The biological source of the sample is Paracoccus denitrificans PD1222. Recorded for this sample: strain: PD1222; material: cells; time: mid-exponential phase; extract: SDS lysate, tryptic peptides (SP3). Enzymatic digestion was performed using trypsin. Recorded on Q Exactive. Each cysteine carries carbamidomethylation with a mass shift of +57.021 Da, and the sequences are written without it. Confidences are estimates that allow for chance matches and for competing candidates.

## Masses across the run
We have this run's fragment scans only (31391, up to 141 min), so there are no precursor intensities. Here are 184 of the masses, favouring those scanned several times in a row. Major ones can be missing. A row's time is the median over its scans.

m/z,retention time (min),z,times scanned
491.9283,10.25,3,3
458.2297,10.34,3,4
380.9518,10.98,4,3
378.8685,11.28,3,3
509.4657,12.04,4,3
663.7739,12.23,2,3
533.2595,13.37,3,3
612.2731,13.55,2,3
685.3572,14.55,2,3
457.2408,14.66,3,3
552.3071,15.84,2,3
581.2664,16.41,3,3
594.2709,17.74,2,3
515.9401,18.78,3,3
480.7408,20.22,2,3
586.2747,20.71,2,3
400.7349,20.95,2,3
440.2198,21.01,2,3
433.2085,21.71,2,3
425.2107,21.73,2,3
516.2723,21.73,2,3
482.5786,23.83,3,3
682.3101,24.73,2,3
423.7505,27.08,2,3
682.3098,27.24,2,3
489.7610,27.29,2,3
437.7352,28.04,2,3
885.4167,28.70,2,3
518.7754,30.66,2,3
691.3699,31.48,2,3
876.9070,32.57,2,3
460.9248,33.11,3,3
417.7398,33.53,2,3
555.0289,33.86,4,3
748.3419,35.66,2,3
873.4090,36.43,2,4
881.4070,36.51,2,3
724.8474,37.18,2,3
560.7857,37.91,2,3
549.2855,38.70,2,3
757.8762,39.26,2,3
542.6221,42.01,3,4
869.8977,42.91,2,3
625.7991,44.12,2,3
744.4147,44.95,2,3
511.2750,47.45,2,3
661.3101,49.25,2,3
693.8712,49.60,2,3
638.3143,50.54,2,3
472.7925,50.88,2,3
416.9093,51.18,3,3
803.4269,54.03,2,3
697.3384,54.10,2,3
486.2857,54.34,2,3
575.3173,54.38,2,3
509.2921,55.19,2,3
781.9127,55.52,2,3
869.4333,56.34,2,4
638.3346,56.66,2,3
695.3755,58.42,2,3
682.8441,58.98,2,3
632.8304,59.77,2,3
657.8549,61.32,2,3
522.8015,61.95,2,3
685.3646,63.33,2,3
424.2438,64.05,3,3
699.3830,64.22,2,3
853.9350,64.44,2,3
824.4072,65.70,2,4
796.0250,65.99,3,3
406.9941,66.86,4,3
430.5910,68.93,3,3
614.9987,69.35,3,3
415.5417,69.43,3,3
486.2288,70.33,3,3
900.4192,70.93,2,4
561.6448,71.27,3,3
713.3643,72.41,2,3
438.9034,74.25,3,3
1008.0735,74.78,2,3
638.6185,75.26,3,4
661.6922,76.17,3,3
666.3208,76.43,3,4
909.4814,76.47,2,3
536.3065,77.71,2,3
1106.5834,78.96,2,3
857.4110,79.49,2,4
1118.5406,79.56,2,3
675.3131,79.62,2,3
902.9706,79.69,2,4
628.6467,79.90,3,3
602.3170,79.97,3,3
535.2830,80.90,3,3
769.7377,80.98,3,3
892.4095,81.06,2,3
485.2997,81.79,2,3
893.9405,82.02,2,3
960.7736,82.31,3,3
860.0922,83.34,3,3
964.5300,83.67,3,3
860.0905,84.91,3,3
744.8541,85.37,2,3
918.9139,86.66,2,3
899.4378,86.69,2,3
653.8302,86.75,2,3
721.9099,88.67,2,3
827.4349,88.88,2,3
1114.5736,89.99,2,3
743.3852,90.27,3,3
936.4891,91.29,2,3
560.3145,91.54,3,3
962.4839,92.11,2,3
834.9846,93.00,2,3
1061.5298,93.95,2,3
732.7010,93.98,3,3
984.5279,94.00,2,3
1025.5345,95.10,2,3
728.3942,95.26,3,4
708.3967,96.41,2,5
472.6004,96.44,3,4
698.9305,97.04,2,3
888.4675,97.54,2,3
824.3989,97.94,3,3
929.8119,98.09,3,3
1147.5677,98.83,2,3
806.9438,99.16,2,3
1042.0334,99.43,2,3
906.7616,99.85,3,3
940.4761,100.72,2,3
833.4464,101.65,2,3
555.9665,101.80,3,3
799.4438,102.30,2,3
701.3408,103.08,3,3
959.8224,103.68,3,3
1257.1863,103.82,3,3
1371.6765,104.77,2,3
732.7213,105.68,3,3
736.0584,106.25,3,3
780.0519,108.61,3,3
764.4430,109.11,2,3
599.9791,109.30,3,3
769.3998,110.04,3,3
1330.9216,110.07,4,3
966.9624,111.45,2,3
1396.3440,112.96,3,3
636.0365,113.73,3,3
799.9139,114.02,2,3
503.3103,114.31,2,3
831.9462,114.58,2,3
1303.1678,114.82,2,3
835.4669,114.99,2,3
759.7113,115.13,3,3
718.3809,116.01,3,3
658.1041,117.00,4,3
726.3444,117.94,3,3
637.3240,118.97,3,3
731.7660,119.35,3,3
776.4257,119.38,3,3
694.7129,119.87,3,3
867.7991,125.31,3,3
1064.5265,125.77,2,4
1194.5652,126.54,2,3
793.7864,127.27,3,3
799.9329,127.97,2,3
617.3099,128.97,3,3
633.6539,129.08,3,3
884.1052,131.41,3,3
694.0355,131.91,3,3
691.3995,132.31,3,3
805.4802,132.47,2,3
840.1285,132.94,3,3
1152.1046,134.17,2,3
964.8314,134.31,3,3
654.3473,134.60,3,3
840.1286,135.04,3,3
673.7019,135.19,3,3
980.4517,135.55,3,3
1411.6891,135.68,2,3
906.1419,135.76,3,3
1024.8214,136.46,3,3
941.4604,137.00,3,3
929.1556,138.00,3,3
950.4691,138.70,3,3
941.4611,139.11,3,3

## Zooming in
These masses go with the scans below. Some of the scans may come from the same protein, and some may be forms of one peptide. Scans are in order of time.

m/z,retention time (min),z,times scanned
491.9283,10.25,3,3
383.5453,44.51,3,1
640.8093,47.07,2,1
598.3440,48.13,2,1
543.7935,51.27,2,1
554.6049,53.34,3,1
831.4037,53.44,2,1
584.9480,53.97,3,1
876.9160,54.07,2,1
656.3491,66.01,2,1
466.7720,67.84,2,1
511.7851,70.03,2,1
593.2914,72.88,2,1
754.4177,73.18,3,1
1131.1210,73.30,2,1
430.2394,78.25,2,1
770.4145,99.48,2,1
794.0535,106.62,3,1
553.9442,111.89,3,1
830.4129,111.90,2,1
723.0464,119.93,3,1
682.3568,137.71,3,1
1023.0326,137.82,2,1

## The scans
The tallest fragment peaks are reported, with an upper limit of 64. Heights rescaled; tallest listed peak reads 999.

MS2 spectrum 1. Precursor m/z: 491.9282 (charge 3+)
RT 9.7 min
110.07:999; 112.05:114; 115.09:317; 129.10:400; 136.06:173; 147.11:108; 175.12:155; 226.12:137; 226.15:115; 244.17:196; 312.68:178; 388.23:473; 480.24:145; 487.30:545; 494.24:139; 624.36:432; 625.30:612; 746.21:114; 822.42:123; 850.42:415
Peak annotations: imm. H at 110.07, b7 at 625.30, y4 at 487.30, y3 at 388.23, y5 at 624.36, b9 at 850.42, y5²⁺ at 312.68, y1 at 175.12, b10²⁺ at 494.24, int PQ at 226.12, a9 at 822.42
Candidate: GGGARPEPQHVVNR [90%]
From: Valine--tRNA ligase (valS, A1B4H8)

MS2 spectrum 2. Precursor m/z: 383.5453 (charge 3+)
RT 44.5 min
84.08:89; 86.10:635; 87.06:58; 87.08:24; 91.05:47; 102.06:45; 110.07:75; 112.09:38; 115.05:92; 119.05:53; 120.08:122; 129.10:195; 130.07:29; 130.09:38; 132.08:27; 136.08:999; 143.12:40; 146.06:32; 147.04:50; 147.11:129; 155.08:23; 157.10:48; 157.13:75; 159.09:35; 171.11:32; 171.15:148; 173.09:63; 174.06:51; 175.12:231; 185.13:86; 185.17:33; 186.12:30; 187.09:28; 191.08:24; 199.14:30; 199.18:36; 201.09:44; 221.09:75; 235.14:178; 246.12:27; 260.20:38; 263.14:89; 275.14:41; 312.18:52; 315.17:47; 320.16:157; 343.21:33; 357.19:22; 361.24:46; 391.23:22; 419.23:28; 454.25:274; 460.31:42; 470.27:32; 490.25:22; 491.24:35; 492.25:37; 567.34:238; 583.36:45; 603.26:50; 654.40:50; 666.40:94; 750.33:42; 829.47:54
Peak annotations: imm. Y at 136.08, imm. L/I at 86.10, y4 at 454.25, y5 at 567.34, y1 at 175.12, int GV-CO at 129.10, int VY-CO at 235.14, b3 at 320.16, y6 at 666.40, int VY at 263.14, int LA at 185.13, int LA-CO at 157.13, b2 at 221.09, imm. H at 110.07, y7 at 829.47, y2 at 312.18, int GV at 157.10, imm. R-NH3 at 112.09, int GVYV at 419.23
Candidate: YGVYVLAAHR [99%]
From: TrkA-C domain protein (Pden_4508, A1BAM8)

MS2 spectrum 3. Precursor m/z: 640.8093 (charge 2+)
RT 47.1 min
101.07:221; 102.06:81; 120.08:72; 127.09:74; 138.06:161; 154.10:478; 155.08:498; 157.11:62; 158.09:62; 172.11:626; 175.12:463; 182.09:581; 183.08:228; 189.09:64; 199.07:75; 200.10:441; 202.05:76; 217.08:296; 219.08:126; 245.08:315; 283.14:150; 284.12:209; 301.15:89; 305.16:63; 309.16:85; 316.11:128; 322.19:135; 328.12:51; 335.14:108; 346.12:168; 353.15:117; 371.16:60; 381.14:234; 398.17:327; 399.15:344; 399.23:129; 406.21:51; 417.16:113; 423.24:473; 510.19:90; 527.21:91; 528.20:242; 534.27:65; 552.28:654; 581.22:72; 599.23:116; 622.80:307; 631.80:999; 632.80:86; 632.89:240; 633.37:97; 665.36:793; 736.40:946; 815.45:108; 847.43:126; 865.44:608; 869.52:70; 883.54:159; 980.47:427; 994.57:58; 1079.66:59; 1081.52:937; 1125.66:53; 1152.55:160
Peak annotations: p-H2O²⁺ at 631.80, y6 at 736.40, y9 at 1081.52, y5 at 665.36, y4 at 552.28, a2 at 172.11, y7 at 865.44, b2-H2O at 182.09, y3 at 423.24, y1 at 175.12, b2 at 200.10, y8 at 980.47, b4-NH3 at 399.15, b4-H2O at 398.17, int DE at 245.08, int TD at 217.08, b5-NH3 at 528.20, b2-NH3 at 183.08, a1 at 101.07, b3-NH3 at 284.12, int TDE at 346.12, y10 at 1152.55, b3-H2O at 283.14, y2 at 322.19, int DEA at 316.11, y7-H2O at 847.43, b6-NH3 at 599.23, int ATDE at 417.16, b5-H2O at 527.21, b3 at 301.15, imm. E at 102.06, int TD-H2O at 199.07, imm. F at 120.08, y4-H2O at 534.27, int TD-CO at 189.09, y2-NH3 at 305.16, y1-H2O at 157.11, y1-NH3 at 158.09, int TDE-H2O at 328.12, y3-NH3 at 406.21
Candidate: QATDEALETFR [99%]
From: Valine--tRNA ligase (valS, A1B4H8)

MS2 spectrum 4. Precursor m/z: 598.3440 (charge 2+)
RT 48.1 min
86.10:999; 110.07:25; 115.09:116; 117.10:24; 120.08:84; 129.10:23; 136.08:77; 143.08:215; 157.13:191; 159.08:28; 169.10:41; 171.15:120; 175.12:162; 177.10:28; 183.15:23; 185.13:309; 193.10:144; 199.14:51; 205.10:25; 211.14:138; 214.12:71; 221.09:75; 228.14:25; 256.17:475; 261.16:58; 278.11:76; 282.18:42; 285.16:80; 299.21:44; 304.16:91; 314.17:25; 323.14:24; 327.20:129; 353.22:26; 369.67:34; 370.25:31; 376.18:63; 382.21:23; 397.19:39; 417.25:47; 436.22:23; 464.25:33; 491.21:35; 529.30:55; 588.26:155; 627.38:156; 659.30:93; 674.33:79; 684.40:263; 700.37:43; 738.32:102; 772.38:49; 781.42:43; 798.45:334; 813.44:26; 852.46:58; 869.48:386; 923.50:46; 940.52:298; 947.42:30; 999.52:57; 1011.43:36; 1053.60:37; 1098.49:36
Peak annotations: imm. L/I at 86.10, b3 at 256.17, y8 at 869.48, y7 at 798.45, int AL at 185.13, y9 at 940.52, y6 at 684.40, b2 at 143.08, int AL-CO at 157.13, y1 at 175.12, y5 at 627.38, int PL at 211.14, b4 at 327.20, a2 at 115.09, y2 at 304.16, y8-NH3 at 852.46, y3 at 417.25, y9-NH3 at 923.50, a4 at 299.21, y7-NH3 at 781.42, y10 at 1053.60, int PL-CO at 183.15, int NGPL at 382.21
Candidate: AALAANGPLIER [99%]
From: Valine--tRNA ligase (valS, A1B4H8)

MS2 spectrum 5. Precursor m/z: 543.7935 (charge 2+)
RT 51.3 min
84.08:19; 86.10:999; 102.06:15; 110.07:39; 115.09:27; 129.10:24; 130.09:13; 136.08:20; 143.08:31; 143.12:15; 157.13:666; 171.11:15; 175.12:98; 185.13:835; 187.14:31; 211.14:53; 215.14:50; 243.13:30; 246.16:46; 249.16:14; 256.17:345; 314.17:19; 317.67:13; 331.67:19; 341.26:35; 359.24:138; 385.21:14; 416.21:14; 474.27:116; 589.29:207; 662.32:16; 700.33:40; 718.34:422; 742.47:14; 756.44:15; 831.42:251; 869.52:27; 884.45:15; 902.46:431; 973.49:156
Peak annotations: imm. L/I at 86.10, b2 at 185.13, a2 at 157.13, y8 at 902.46, y6 at 718.34, b3 at 256.17, y7 at 831.42, y5 at 589.29, y9 at 973.49, y3 at 359.24, y4 at 474.27, y1 at 175.12, int LE-CO at 215.14, y2 at 246.16, y6-H2O at 700.33, int AA at 143.08, int LE at 243.13, int AA-CO at 115.09, int ALE at 314.17, imm. E at 102.06, y8-H2O at 884.45, int AALE at 385.21, y7²⁺ at 416.21
Candidate: LAALEDDLAR [99%]
From: Valine--tRNA ligase (valS, A1B4H8)

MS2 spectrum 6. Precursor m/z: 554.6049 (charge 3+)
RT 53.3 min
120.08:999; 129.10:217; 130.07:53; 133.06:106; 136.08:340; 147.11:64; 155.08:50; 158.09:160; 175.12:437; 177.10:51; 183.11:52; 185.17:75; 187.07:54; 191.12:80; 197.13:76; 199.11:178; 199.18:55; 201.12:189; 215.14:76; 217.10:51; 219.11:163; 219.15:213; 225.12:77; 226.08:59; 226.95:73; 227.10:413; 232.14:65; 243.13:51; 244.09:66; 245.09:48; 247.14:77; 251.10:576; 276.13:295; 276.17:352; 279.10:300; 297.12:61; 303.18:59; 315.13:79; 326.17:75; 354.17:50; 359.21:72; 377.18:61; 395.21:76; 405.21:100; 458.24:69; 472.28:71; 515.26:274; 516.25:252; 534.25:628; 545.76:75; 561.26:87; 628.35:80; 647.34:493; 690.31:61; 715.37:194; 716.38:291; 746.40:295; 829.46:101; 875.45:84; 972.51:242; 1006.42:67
Peak annotations: imm. F at 120.08, y4 at 534.25, y5 at 647.34, y1 at 175.12, int EP at 227.10, y2 at 276.17, y6 at 746.40, y8 at 972.51, a2 at 219.15, int EP-CO at 199.11, y1-NH3 at 158.09, y3 at 405.21, b5 at 561.26, y7 at 875.45, int ENA at 315.13, b2 at 247.14, int IE-H2O at 225.12, int IE-CO at 215.14, int PEV at 326.17, int EN at 244.09, int ENA-H2O at 297.12, b6 at 690.31, int EN-H2O at 226.08, int IE at 243.13
Candidate: FVENAEPEVIEETR [99%]
From: Valine--tRNA ligase (valS, A1B4H8)

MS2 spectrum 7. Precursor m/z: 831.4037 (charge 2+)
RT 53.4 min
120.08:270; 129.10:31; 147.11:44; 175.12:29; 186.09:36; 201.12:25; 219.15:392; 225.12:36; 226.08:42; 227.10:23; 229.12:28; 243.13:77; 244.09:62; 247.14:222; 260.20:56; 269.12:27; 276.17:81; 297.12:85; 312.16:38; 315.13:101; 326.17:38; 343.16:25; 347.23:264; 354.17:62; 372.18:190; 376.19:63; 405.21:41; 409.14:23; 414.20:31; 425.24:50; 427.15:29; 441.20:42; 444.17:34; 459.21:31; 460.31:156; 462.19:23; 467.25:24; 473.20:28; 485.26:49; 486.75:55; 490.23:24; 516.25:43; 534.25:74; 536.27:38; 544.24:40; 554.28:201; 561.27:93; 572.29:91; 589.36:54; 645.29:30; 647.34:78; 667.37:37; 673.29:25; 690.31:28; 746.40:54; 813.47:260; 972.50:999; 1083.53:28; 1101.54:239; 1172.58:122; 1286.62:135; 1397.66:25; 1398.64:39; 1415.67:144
Same neutral mass as scan 6, at another charge and at about the same time. The peaks in common include scan 6's b6, y1, y2, y3, y4, y5, y6 and y8.
Peak annotations: y8 at 972.50, a2 at 219.15, imm. F at 120.08, y9 at 1101.54, b2 at 247.14, int IEE at 372.18, y12 at 1415.67, y11 at 1286.62, y10 at 1172.58, int ENA at 315.13, b5 at 561.27, int ENA-H2O at 297.12, y2 at 276.17, y5 at 647.34, int IE at 243.13, y4 at 534.25, b3 at 376.19, int IEE-H2O at 354.17, int EN at 244.09, y8²⁺ at 486.75, y6 at 746.40, y4-H2O at 516.25, int EN-H2O at 226.08, y3 at 405.21, b5-NH3 at 544.24, y12-NH3 at 1398.64, int PEV at 326.17, int IE-H2O at 225.12, int NA at 186.09, int ENAE at 444.17, int VENA at 414.20, y1 at 175.12, y9-H2O at 1083.53, b4-NH3 at 473.20, b6 at 690.31, int VE at 229.12, y12-H2O at 1397.66, int VEN at 343.16, b6-NH3 at 673.29, int VE-CO at 201.12, b4 at 490.23, int EP at 227.10
Candidate: FVENAEPEVIEETR [99%]
From: Valine--tRNA ligase (valS, A1B4H8)

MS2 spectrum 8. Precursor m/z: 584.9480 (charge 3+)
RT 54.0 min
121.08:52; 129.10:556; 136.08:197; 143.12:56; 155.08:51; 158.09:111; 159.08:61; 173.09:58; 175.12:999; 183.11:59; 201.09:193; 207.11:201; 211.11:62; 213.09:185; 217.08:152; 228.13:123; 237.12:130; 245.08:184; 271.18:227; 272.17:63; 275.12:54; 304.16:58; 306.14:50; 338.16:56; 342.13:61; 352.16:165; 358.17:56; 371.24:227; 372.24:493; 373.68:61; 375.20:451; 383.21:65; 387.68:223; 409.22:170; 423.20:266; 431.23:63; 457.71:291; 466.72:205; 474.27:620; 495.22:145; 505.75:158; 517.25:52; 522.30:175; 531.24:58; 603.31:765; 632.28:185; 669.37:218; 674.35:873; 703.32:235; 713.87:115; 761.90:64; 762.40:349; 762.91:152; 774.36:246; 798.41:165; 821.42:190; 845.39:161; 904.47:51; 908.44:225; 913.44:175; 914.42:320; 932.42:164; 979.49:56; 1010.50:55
Peak annotations: y1 at 175.12, y6 at 674.35, y5 at 603.31, y4 at 474.27, y3 at 375.20, b9-H2O at 914.42, b9-H2O²⁺ at 457.71, b8²⁺ at 423.20, b7 at 774.36, b6 at 703.32, y8 at 908.44, b7²⁺ at 387.68, b9²⁺ at 466.72, int AE at 201.09, y7 at 821.42, b5 at 632.28, b2 at 245.08, b6²⁺ at 352.16, b9 at 932.42, b8 at 845.39, a2 at 217.08, b4 at 495.22, y1-NH3 at 158.09, y2 at 304.16, b10-H2O²⁺ at 531.24, int AE-CO at 173.09, y3-NH3 at 358.17, y9 at 979.49, int HH at 275.12, y10-NH3²⁺ at 517.25, int ASF at 306.14
Candidate: DEIHHAAASFAEVAER [99%]
From: Valine--tRNA ligase (valS, A1B4H8)
Probable co-eluting peptide: TGPDEFIYAR (2+), giving b2 at 159.08, y3 at 409.22, y4 at 522.30, y5 at 669.37, y6 at 798.41, y7 at 913.44, y8 at 1010.50

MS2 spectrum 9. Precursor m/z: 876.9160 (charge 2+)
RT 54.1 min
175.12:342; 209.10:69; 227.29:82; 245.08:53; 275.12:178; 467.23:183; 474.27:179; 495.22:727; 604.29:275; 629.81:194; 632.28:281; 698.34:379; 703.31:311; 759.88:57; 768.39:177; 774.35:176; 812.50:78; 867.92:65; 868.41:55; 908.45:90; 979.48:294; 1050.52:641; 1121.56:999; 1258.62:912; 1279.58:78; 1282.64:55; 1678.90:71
Same neutral mass as scan 8, at another charge and at about the same time. Shared peaks include scan 8's b4, b5, b6, b7, y1, y4, y8 and y9.
Peak annotations: y11 at 1121.56, y12 at 1258.62, b4 at 495.22, y10 at 1050.52, y13²⁺ at 698.34, y1 at 175.12, b6 at 703.31, y9 at 979.48, b5 at 632.28, a5 at 604.29, y12²⁺ at 629.81, a4 at 467.23, y4 at 474.27, int HH at 275.12, b7 at 774.35, y8 at 908.45, b12 at 1279.58, int HA at 209.10, p-H2O²⁺ at 867.92, p-NH3²⁺ at 868.41, b2 at 245.08
Candidate: DEIHHAAASFAEVAER [99%]
From: Valine--tRNA ligase (valS, A1B4H8)

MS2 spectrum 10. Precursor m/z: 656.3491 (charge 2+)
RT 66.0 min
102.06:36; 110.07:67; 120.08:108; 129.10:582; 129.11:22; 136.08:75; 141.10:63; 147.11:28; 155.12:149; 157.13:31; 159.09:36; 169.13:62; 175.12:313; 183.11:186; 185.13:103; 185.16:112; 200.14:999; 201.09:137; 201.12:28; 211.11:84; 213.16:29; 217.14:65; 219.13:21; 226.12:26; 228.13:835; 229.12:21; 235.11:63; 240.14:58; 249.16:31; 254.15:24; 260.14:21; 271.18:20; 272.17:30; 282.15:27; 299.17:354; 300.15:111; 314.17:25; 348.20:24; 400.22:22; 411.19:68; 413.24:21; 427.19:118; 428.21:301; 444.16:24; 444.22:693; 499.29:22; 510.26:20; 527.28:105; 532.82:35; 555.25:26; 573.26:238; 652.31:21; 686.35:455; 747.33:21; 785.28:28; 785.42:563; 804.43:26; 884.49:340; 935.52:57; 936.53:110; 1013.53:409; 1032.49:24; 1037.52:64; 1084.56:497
Peak annotations: a2 at 200.14, b2 at 228.13, y4 at 444.22, y7 at 785.42, y10 at 1084.56, y6 at 686.35, y9 at 1013.53, b3 at 299.17, y8 at 884.49, y1 at 175.12, b4 at 428.21, y5 at 573.26, int AE at 201.09, y4-NH3 at 427.19, int VL-CO at 185.16, b5 at 527.28, int LA at 185.13, b2-NH3 at 211.11, b4-NH3 at 411.19, imm. E at 102.06, int LA-CO at 157.13, int VL at 213.16, int EV-CO at 201.12, b3-NH3 at 282.15, y5-H2O at 555.25, int LAE at 314.17, a5 at 499.29, imm. R at 129.11, a4 at 400.22, int EV at 229.12, int LAEV at 413.24, a3 at 271.18, b5-NH3 at 510.26
Candidate: NLAEVVLEPGDR [99%]
From: TrkA-C domain protein (Pden_4508, A1BAM8)

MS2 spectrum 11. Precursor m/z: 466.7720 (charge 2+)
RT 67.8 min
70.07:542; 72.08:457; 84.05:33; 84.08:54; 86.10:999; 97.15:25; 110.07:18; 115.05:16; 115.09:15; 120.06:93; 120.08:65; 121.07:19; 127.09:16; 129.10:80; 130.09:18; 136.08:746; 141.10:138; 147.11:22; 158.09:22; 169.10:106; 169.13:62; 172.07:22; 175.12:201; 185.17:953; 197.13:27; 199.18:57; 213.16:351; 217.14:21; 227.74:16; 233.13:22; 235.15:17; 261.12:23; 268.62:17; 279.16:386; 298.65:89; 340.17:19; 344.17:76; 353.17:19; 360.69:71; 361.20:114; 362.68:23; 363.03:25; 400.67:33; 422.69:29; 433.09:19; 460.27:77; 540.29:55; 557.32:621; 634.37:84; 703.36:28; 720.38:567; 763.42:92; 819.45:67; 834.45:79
Peak annotations: imm. L/I at 86.10, a2 at 185.17, imm. Y at 136.08, y4 at 557.32, y5 at 720.38, imm. P at 70.07, imm. V at 72.08, y4²⁺ at 279.16, b2 at 213.16, y1 at 175.12, y2 at 361.20, y3 at 460.27, y2-NH3 at 344.17, y5²⁺ at 360.69, y6 at 819.45, int PV-CO at 169.13, y4-NH3 at 540.29, y5-NH3 at 703.36, int PV at 197.13, int YP at 261.12, y1-NH3 at 158.09, int YP-CO at 233.13
Candidate: LVYPVWR [99%]
From: Valine--tRNA ligase (valS, A1B4H8)

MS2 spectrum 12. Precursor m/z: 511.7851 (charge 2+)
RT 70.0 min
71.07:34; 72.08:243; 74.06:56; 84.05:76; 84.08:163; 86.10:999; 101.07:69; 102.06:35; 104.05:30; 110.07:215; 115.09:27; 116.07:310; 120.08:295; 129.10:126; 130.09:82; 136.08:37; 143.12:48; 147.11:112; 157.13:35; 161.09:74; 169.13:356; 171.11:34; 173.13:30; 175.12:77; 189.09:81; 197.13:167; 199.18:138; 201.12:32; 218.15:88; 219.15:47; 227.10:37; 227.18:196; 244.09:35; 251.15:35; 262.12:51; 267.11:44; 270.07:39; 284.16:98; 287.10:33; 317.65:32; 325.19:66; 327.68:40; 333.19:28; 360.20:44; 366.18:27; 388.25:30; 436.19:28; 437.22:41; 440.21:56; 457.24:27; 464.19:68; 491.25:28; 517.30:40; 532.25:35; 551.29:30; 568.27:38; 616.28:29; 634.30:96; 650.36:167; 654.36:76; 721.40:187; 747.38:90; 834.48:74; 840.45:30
Peak annotations: imm. L/I at 86.10, imm. F at 120.08, y7 at 721.40, y6 at 650.36, b3-H2O at 284.16, b2 at 189.09, y1 at 175.12, y8 at 834.48, a2 at 161.09, a1 at 74.06, y3 at 333.19
Candidate: TSLAGFLGTR [99%]
From: TrkA-C domain protein (Pden_4508, A1BAM8)

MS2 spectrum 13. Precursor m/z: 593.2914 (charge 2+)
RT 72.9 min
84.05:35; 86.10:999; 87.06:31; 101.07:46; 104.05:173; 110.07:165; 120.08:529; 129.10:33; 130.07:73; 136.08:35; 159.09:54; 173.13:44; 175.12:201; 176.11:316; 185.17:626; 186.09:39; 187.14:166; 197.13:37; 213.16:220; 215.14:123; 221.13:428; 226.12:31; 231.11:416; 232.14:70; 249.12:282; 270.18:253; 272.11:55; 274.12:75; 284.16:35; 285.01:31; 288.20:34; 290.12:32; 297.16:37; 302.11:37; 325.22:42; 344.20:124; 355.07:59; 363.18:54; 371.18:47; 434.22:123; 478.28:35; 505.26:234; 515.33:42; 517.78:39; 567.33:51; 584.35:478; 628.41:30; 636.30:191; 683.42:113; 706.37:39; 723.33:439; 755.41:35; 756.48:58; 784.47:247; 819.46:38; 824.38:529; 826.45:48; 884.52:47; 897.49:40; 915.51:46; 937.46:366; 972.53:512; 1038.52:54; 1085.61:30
Peak annotations: imm. L/I at 86.10, imm. F at 120.08, y8 at 824.38, y7 at 723.33, a2 at 221.13, b2-H2O at 231.11, y9 at 937.46, b2 at 249.12, y5 at 505.26, y1 at 175.12, y6 at 636.30, imm. M at 104.05, int TL-CO at 187.14, b3-H2O at 344.20, y4 at 434.22, int TL at 215.14, int MAA at 274.12, y2 at 232.14, int SMA-H2O at 272.11, y3 at 363.18, y10 at 1038.52, int TL-H2O at 197.13, int SMA at 290.12
Candidate: FTLTSMAAMGR [99%]
From: Valine--tRNA ligase (valS, A1B4H8)
Probable co-eluting peptide: VLGMTVPQALR (2+), giving b2 at 213.16, b3 at 270.18, y2 at 288.20, y5 at 584.35, y6 at 683.42, y7 at 784.47, b8 at 826.45, y8 at 915.51, y9 at 972.53

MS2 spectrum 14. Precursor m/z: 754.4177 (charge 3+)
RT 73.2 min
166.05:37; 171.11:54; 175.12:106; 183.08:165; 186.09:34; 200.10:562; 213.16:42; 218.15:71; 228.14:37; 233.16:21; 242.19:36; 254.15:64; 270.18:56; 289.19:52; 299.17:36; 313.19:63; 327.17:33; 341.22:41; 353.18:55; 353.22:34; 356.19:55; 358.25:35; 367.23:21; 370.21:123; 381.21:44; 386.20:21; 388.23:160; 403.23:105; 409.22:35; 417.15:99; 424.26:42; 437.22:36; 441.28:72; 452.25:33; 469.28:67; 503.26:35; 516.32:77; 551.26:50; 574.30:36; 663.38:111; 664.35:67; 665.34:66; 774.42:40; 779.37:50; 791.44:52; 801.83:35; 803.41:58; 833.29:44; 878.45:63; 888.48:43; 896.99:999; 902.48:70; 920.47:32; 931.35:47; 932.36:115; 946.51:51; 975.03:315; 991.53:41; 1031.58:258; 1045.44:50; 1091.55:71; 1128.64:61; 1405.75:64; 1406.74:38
Peak annotations: y18²⁺ at 896.99, b2 at 200.10, y20²⁺ at 975.03, y21²⁺ at 1031.58, b2-NH3 at 183.08, y4 at 388.23, b4 at 370.21, y1 at 175.12, a5 at 441.28, y9 at 902.48, b5 at 469.28, int GVP at 254.15, b3 at 313.19, y11 at 1128.64, y8 at 803.41, int IGV at 270.18, b4-NH3 at 353.18, int IG at 171.11, y18-NH3²⁺ at 888.48, int LV at 213.16, y6 at 574.30, int QIG at 299.17, y5 at 503.26, b5-NH3 at 452.25, int IGVP at 367.23
Candidate: AQIGVPAGARPDLLVTQADAAAR [99%]
From: Valine--tRNA ligase (valS, A1B4H8)

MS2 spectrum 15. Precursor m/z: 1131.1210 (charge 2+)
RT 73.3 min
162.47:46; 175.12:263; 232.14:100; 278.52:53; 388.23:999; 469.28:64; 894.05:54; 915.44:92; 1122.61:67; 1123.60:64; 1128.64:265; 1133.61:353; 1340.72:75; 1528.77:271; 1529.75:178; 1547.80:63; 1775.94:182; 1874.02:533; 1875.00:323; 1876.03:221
Same neutral mass as scan 14, at another charge and at about the same time. Recurring here: scan 14's b5, y1, y4 and y11.
Peak annotations: y4 at 388.23, b19 at 1874.02, b12 at 1133.61, y19-NH3 at 1875.00, y11 at 1128.64, y1 at 175.12, y18-NH3 at 1775.94, y13 at 1340.72, p-NH3²⁺ at 1122.61, b5 at 469.28
Candidate: AQIGVPAGARPDLLVTQADAAAR [60%]
From: Valine--tRNA ligase (valS, A1B4H8), if the peptide is right

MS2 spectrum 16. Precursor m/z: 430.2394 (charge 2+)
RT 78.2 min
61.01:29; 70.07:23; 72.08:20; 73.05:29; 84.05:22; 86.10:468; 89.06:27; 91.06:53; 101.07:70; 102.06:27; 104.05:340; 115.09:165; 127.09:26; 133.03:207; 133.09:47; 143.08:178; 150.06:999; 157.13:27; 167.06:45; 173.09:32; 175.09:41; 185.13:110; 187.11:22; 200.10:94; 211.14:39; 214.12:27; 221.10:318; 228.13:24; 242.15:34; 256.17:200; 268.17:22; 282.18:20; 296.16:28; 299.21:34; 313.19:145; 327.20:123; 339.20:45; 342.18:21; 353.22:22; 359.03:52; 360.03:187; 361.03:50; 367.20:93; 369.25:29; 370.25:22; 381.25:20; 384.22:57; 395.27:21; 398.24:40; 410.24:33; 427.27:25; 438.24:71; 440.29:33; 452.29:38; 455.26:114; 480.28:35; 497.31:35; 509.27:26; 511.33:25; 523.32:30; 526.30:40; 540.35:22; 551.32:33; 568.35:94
Peak annotations: y1 at 150.06, imm. L/I at 86.10, imm. M at 104.05, y2 at 221.10, b3 at 256.17, b2 at 143.08, a2 at 115.09, int LAQ at 313.19, b4 at 327.20, b5 at 455.26, int AL at 185.13, b6 at 568.35, int AQ at 200.10, b5-NH3 at 438.24, imm. Q at 101.07, int ALAQ at 384.22, a4 at 299.21, int QL at 242.15, b6-NH3 at 551.32, int AL-CO at 157.13, a5 at 427.27, imm. Q-NH3 at 84.05, a6 at 540.35
Candidate: AALAQLAAM [99%]
From: Valine--tRNA ligase (valS, A1B4H8)

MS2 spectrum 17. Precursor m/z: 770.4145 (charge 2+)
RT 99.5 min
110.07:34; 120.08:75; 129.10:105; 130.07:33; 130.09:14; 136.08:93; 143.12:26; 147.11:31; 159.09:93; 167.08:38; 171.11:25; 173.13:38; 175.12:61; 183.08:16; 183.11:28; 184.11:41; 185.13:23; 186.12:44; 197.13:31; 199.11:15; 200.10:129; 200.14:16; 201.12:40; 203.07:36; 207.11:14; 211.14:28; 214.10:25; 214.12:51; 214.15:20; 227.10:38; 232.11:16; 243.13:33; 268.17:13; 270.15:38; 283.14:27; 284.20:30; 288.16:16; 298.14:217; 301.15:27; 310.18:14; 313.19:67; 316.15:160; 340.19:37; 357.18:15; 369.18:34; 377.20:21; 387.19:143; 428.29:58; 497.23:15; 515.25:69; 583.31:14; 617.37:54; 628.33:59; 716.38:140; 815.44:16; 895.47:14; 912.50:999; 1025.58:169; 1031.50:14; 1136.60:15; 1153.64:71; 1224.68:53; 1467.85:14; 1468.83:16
Peak annotations: y8 at 912.50, b3-H2O at 298.14, y9 at 1025.58, b3 at 316.15, b4 at 387.19, y6 at 716.38, int AQ at 200.10, y10 at 1153.64, b5 at 515.25, int IAQ at 313.19, y1 at 175.12, b6 at 628.33, y11 at 1224.68, int SI at 201.12, int SI-CO at 173.13, int PLE at 340.19, b2 at 203.07, b4-H2O at 369.18, int LE at 243.13, int PV at 197.13, int SI-H2O at 183.11, int LP at 211.14, int IA at 185.13, y3 at 377.20, a3 at 288.16, y7 at 815.44, b5-H2O at 497.23, y8-NH3 at 895.47
Candidate: DSIAQLPVPLEMAR [99%]
From: Valine--tRNA ligase (valS, A1B4H8)

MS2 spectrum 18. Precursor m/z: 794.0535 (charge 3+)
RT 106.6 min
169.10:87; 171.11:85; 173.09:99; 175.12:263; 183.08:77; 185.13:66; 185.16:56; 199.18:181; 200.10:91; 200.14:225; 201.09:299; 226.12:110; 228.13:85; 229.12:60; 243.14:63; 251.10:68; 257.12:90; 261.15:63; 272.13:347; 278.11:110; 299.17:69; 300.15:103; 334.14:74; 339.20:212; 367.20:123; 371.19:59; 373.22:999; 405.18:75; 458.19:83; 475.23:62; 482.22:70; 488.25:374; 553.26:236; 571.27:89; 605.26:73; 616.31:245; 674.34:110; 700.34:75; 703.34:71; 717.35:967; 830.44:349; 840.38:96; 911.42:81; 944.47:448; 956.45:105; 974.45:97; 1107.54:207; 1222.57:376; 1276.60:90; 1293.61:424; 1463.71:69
Peak annotations: y3 at 373.22, y6 at 717.35, y8 at 944.47, y11 at 1293.61, y10 at 1222.57, y4 at 488.25, y7 at 830.44, b3 at 272.13, b2 at 201.09, y1 at 175.12, y5 at 616.31, b6-H2O at 553.26, int NL-CO at 200.14, y9 at 1107.54, b4-H2O at 367.20, int YN at 278.11, b10-H2O at 956.45, int AID at 300.15, a2 at 173.09, b10 at 974.45, int AQ at 200.10, y11-NH3 at 1276.60, int AQG at 257.12, b6 at 571.27, int NL at 228.13, int GL at 171.11, b2-H2O at 183.08, int DAFA at 405.18, b7-H2O at 700.34, int DAF at 334.14, b5-H2O at 482.22, int QGL at 299.17, y13 at 1463.71, int AI at 185.13, int ID at 229.12, int AAID at 371.19
Candidate: EAAIDAFAQGLADYNLTQDPTR [99%]
From: Valine--tRNA ligase (valS, A1B4H8)

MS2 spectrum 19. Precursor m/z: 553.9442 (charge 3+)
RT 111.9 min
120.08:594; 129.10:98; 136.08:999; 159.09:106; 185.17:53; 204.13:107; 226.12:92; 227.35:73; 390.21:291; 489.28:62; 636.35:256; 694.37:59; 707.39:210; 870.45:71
Peak annotations: imm. Y at 136.08, imm. F at 120.08, y3 at 390.21, y5 at 636.35, y6 at 707.39, y2 at 204.13, imm. W at 159.09, y1-H2O at 129.10, y7 at 870.45, y4 at 489.28
Candidate: FNDAATGLYAFVWGK [90%]
From: Valine--tRNA ligase (valS, A1B4H8)

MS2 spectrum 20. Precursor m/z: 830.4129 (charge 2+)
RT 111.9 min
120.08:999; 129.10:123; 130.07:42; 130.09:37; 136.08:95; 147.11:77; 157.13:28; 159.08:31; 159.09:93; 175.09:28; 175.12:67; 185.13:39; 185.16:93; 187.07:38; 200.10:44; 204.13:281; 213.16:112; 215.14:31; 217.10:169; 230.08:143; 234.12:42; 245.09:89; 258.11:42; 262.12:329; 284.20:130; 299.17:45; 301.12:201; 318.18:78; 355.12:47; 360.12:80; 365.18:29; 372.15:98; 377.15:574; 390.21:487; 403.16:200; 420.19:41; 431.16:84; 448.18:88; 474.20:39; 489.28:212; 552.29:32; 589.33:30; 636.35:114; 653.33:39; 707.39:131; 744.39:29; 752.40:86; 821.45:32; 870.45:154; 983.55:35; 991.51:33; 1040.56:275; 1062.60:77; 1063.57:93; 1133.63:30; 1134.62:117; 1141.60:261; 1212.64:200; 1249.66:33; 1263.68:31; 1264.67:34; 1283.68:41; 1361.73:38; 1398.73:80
Same neutral mass as scan 19, in a different charge state and at about the same time. Shared peaks include scan 19's y2, y3, y4, y5, y6 and y7.
Peak annotations: imm. F at 120.08, b3 at 377.15, y3 at 390.21, b2 at 262.12, y2 at 204.13, y9 at 1040.56, y10 at 1141.60, y4 at 489.28, int NDA at 301.12, y11 at 1212.64, y7 at 870.45, int ND at 230.08, y6 at 707.39, y1-H2O at 129.10, y5 at 636.35, int NDAA at 372.15, imm. Y at 136.08, imm. W at 159.09, b2-NH3 at 245.09, b4 at 448.18, b4-NH3 at 431.16, b3-NH3 at 360.12, int AFV at 318.18, y1 at 147.11, a2 at 234.12, int DAA at 258.11, a4 at 420.19, y12 at 1283.68, int DA at 187.07, y1-NH3 at 130.09
Candidate: FNDAATGLYAFVWGK [99%]
From: Valine--tRNA ligase (valS, A1B4H8)

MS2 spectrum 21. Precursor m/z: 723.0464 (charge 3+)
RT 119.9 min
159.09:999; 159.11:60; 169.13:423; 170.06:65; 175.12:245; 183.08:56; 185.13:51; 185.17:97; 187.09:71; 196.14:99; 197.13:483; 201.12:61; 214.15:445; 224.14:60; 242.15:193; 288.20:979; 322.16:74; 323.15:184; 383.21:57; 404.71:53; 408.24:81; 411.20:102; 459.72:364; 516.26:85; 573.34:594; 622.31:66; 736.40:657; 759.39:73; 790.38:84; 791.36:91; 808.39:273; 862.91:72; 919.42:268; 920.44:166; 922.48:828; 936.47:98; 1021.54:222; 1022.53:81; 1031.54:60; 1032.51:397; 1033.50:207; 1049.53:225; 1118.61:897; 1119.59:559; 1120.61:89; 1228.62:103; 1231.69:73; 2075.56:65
Peak annotations: imm. W at 159.09, y2 at 288.20, y9 at 1118.61, y7 at 922.48, y6 at 736.40, y5 at 573.34, int PV at 197.13, a2 at 214.15, int PV-CO at 169.13, b8-NH3 at 1032.51, b7-H2O²⁺ at 459.72, b6 at 808.39, b7-NH3 at 919.42, y1 at 175.12, b8 at 1049.53, y8 at 1021.54, b2 at 242.15, int GHQ at 323.15, b10-NH3 at 1228.62, b3-NH3 at 411.20, b6-NH3 at 791.36, b8-H2O²⁺ at 516.26, b6-H2O at 790.38, y10 at 1231.69, b2-H2O at 224.14, int PVW at 383.21
Candidate: QLWWGHQIPVWYGLDLR [99%]
From: Valine--tRNA ligase (valS, A1B4H8)

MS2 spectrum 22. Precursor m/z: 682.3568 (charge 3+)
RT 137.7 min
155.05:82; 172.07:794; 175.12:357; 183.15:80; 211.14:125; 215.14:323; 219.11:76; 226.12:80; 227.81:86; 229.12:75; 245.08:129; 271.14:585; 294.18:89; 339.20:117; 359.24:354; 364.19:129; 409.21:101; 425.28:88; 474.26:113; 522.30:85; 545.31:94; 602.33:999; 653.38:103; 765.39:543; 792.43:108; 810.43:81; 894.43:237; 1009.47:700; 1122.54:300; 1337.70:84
Peak annotations: y6 at 602.33, b2 at 172.07, y9 at 1009.47, b3 at 271.14, y7 at 765.39, y1 at 175.12, y3 at 359.24, int LT at 215.14, y10 at 1122.54, y8 at 894.43, int DE at 245.08, int PL at 211.14, y4 at 474.26, b8-H2O at 792.43, int PLTLID at 653.38, y5 at 545.31, int PLTL at 425.28, b2-NH3 at 155.05, b8 at 810.43, int PL-CO at 183.15, int ID at 229.12
Candidate: GNVIDPLTLIDEYGADALR [99%]
From: Valine--tRNA ligase (valS, A1B4H8)

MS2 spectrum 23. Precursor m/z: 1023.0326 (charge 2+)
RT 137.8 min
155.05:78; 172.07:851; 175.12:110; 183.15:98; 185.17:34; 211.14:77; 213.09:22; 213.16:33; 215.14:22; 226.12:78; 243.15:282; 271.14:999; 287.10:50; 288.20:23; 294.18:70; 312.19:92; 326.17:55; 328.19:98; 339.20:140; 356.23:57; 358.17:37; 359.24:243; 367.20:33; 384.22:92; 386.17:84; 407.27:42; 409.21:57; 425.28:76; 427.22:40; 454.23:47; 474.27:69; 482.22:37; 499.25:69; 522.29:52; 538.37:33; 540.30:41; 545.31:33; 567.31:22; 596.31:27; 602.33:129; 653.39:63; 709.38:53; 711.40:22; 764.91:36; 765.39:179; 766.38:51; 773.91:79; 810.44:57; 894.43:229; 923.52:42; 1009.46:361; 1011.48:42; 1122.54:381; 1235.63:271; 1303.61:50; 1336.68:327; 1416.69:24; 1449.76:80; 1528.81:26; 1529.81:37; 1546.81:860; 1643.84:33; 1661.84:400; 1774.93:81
The same neutral mass as scan 22, at another charge and at about the same time. Shared peaks include that scan's y3, y4, y5, y6, y7, y8, y9 and y10.
Peak annotations: b3 at 271.14, y14 at 1546.81, b2 at 172.07, y15 at 1661.84, y10 at 1122.54, y9 at 1009.46, y12 at 1336.68, a3 at 243.15, y11 at 1235.63, y3 at 359.24, y8 at 894.43, y7 at 765.39, y6 at 602.33, y1 at 175.12, int VID at 328.19, int PL-CO at 183.15, int PLT at 312.19, b4 at 384.22, y16 at 1774.93, y13 at 1449.76, y14²⁺ at 773.91, b2-NH3 at 155.05, int PL at 211.14, int PLTL at 425.28, int PLT-H2O at 294.18, b5 at 499.25, y4 at 474.27, int PLTLID at 653.39, b8 at 810.44, a4 at 356.23, int IDP at 326.17, b7 at 709.38, b9 at 923.52, int DPLT at 427.22, y14-H2O+i at 1529.81, b5-NH3 at 482.22, y14-H2O²⁺ at 764.91, int VI-CO at 185.17, y5 at 545.31, b4-NH3 at 367.20, y15-H2O at 1643.84, int VI at 213.16, b6 at 596.31, y14-H2O at 1528.81, y2 at 288.20, int LT at 215.14, int DP at 213.09
Candidate: GNVIDPLTLIDEYGADALR [99%]
From: Valine--tRNA ligase (valS, A1B4H8)

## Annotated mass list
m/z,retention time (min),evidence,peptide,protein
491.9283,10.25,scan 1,GGGARPEPQHVVNR,valS
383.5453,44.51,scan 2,YGVYVLAAHR,TrkA-C domain protein (A1BAM8)
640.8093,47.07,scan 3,QATDEALETFR,valS
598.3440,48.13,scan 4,AALAANGPLIER,valS
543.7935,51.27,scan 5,LAALEDDLAR,valS
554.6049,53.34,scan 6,FVENAEPEVIEETR,valS
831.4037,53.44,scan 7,FVENAEPEVIEETR,valS
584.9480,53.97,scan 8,DEIHHAAASFAEVAER,valS
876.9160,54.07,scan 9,DEIHHAAASFAEVAER,valS
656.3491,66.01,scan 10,NLAEVVLEPGDR,TrkA-C domain protein (A1BAM8)
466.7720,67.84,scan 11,LVYPVWR,valS
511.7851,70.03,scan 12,TSLAGFLGTR,TrkA-C domain protein (A1BAM8)
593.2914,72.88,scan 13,FTLTSMAAMGR,valS
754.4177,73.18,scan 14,AQIGVPAGARPDLLVTQADAAAR,valS
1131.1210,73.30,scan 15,AQIGVPAGARPDLLVTQADAAAR (uncertain),"valS, if the peptide is right"
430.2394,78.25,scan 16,AALAQLAAM,valS
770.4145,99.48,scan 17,DSIAQLPVPLEMAR,valS
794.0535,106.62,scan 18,EAAIDAFAQGLADYNLTQDPTR,valS
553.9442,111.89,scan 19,FNDAATGLYAFVWGK,valS
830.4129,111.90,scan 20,FNDAATGLYAFVWGK,valS
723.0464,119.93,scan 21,QLWWGHQIPVWYGLDLR,valS
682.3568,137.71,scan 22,GNVIDPLTLIDEYGADALR,valS
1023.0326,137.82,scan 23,GNVIDPLTLIDEYGADALR,valS

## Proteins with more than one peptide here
- Scans 1, 3, 4, 5, 6, 7, 8, 9, 11, 13, 14, 16, 17, 18, 19, 20, 21, 22 and 23: 15 peptides of Valine--tRNA ligase (valS, A1B4H8). These scans cover residues 490-506, 536-551, 554-567, 575-603, 689-718, 751-764, 775-800, 894-928, 994-1007, 1010-1019 and 1022-1030 of its 1030 residues. Scan 15 may belong here too.
- Scans 2, 10 and 12: 3 peptides of TrkA-C domain protein (Pden_4508, A1BAM8). These scans cover residues 212-221, 269-280 and 337-346 of its 592 residues.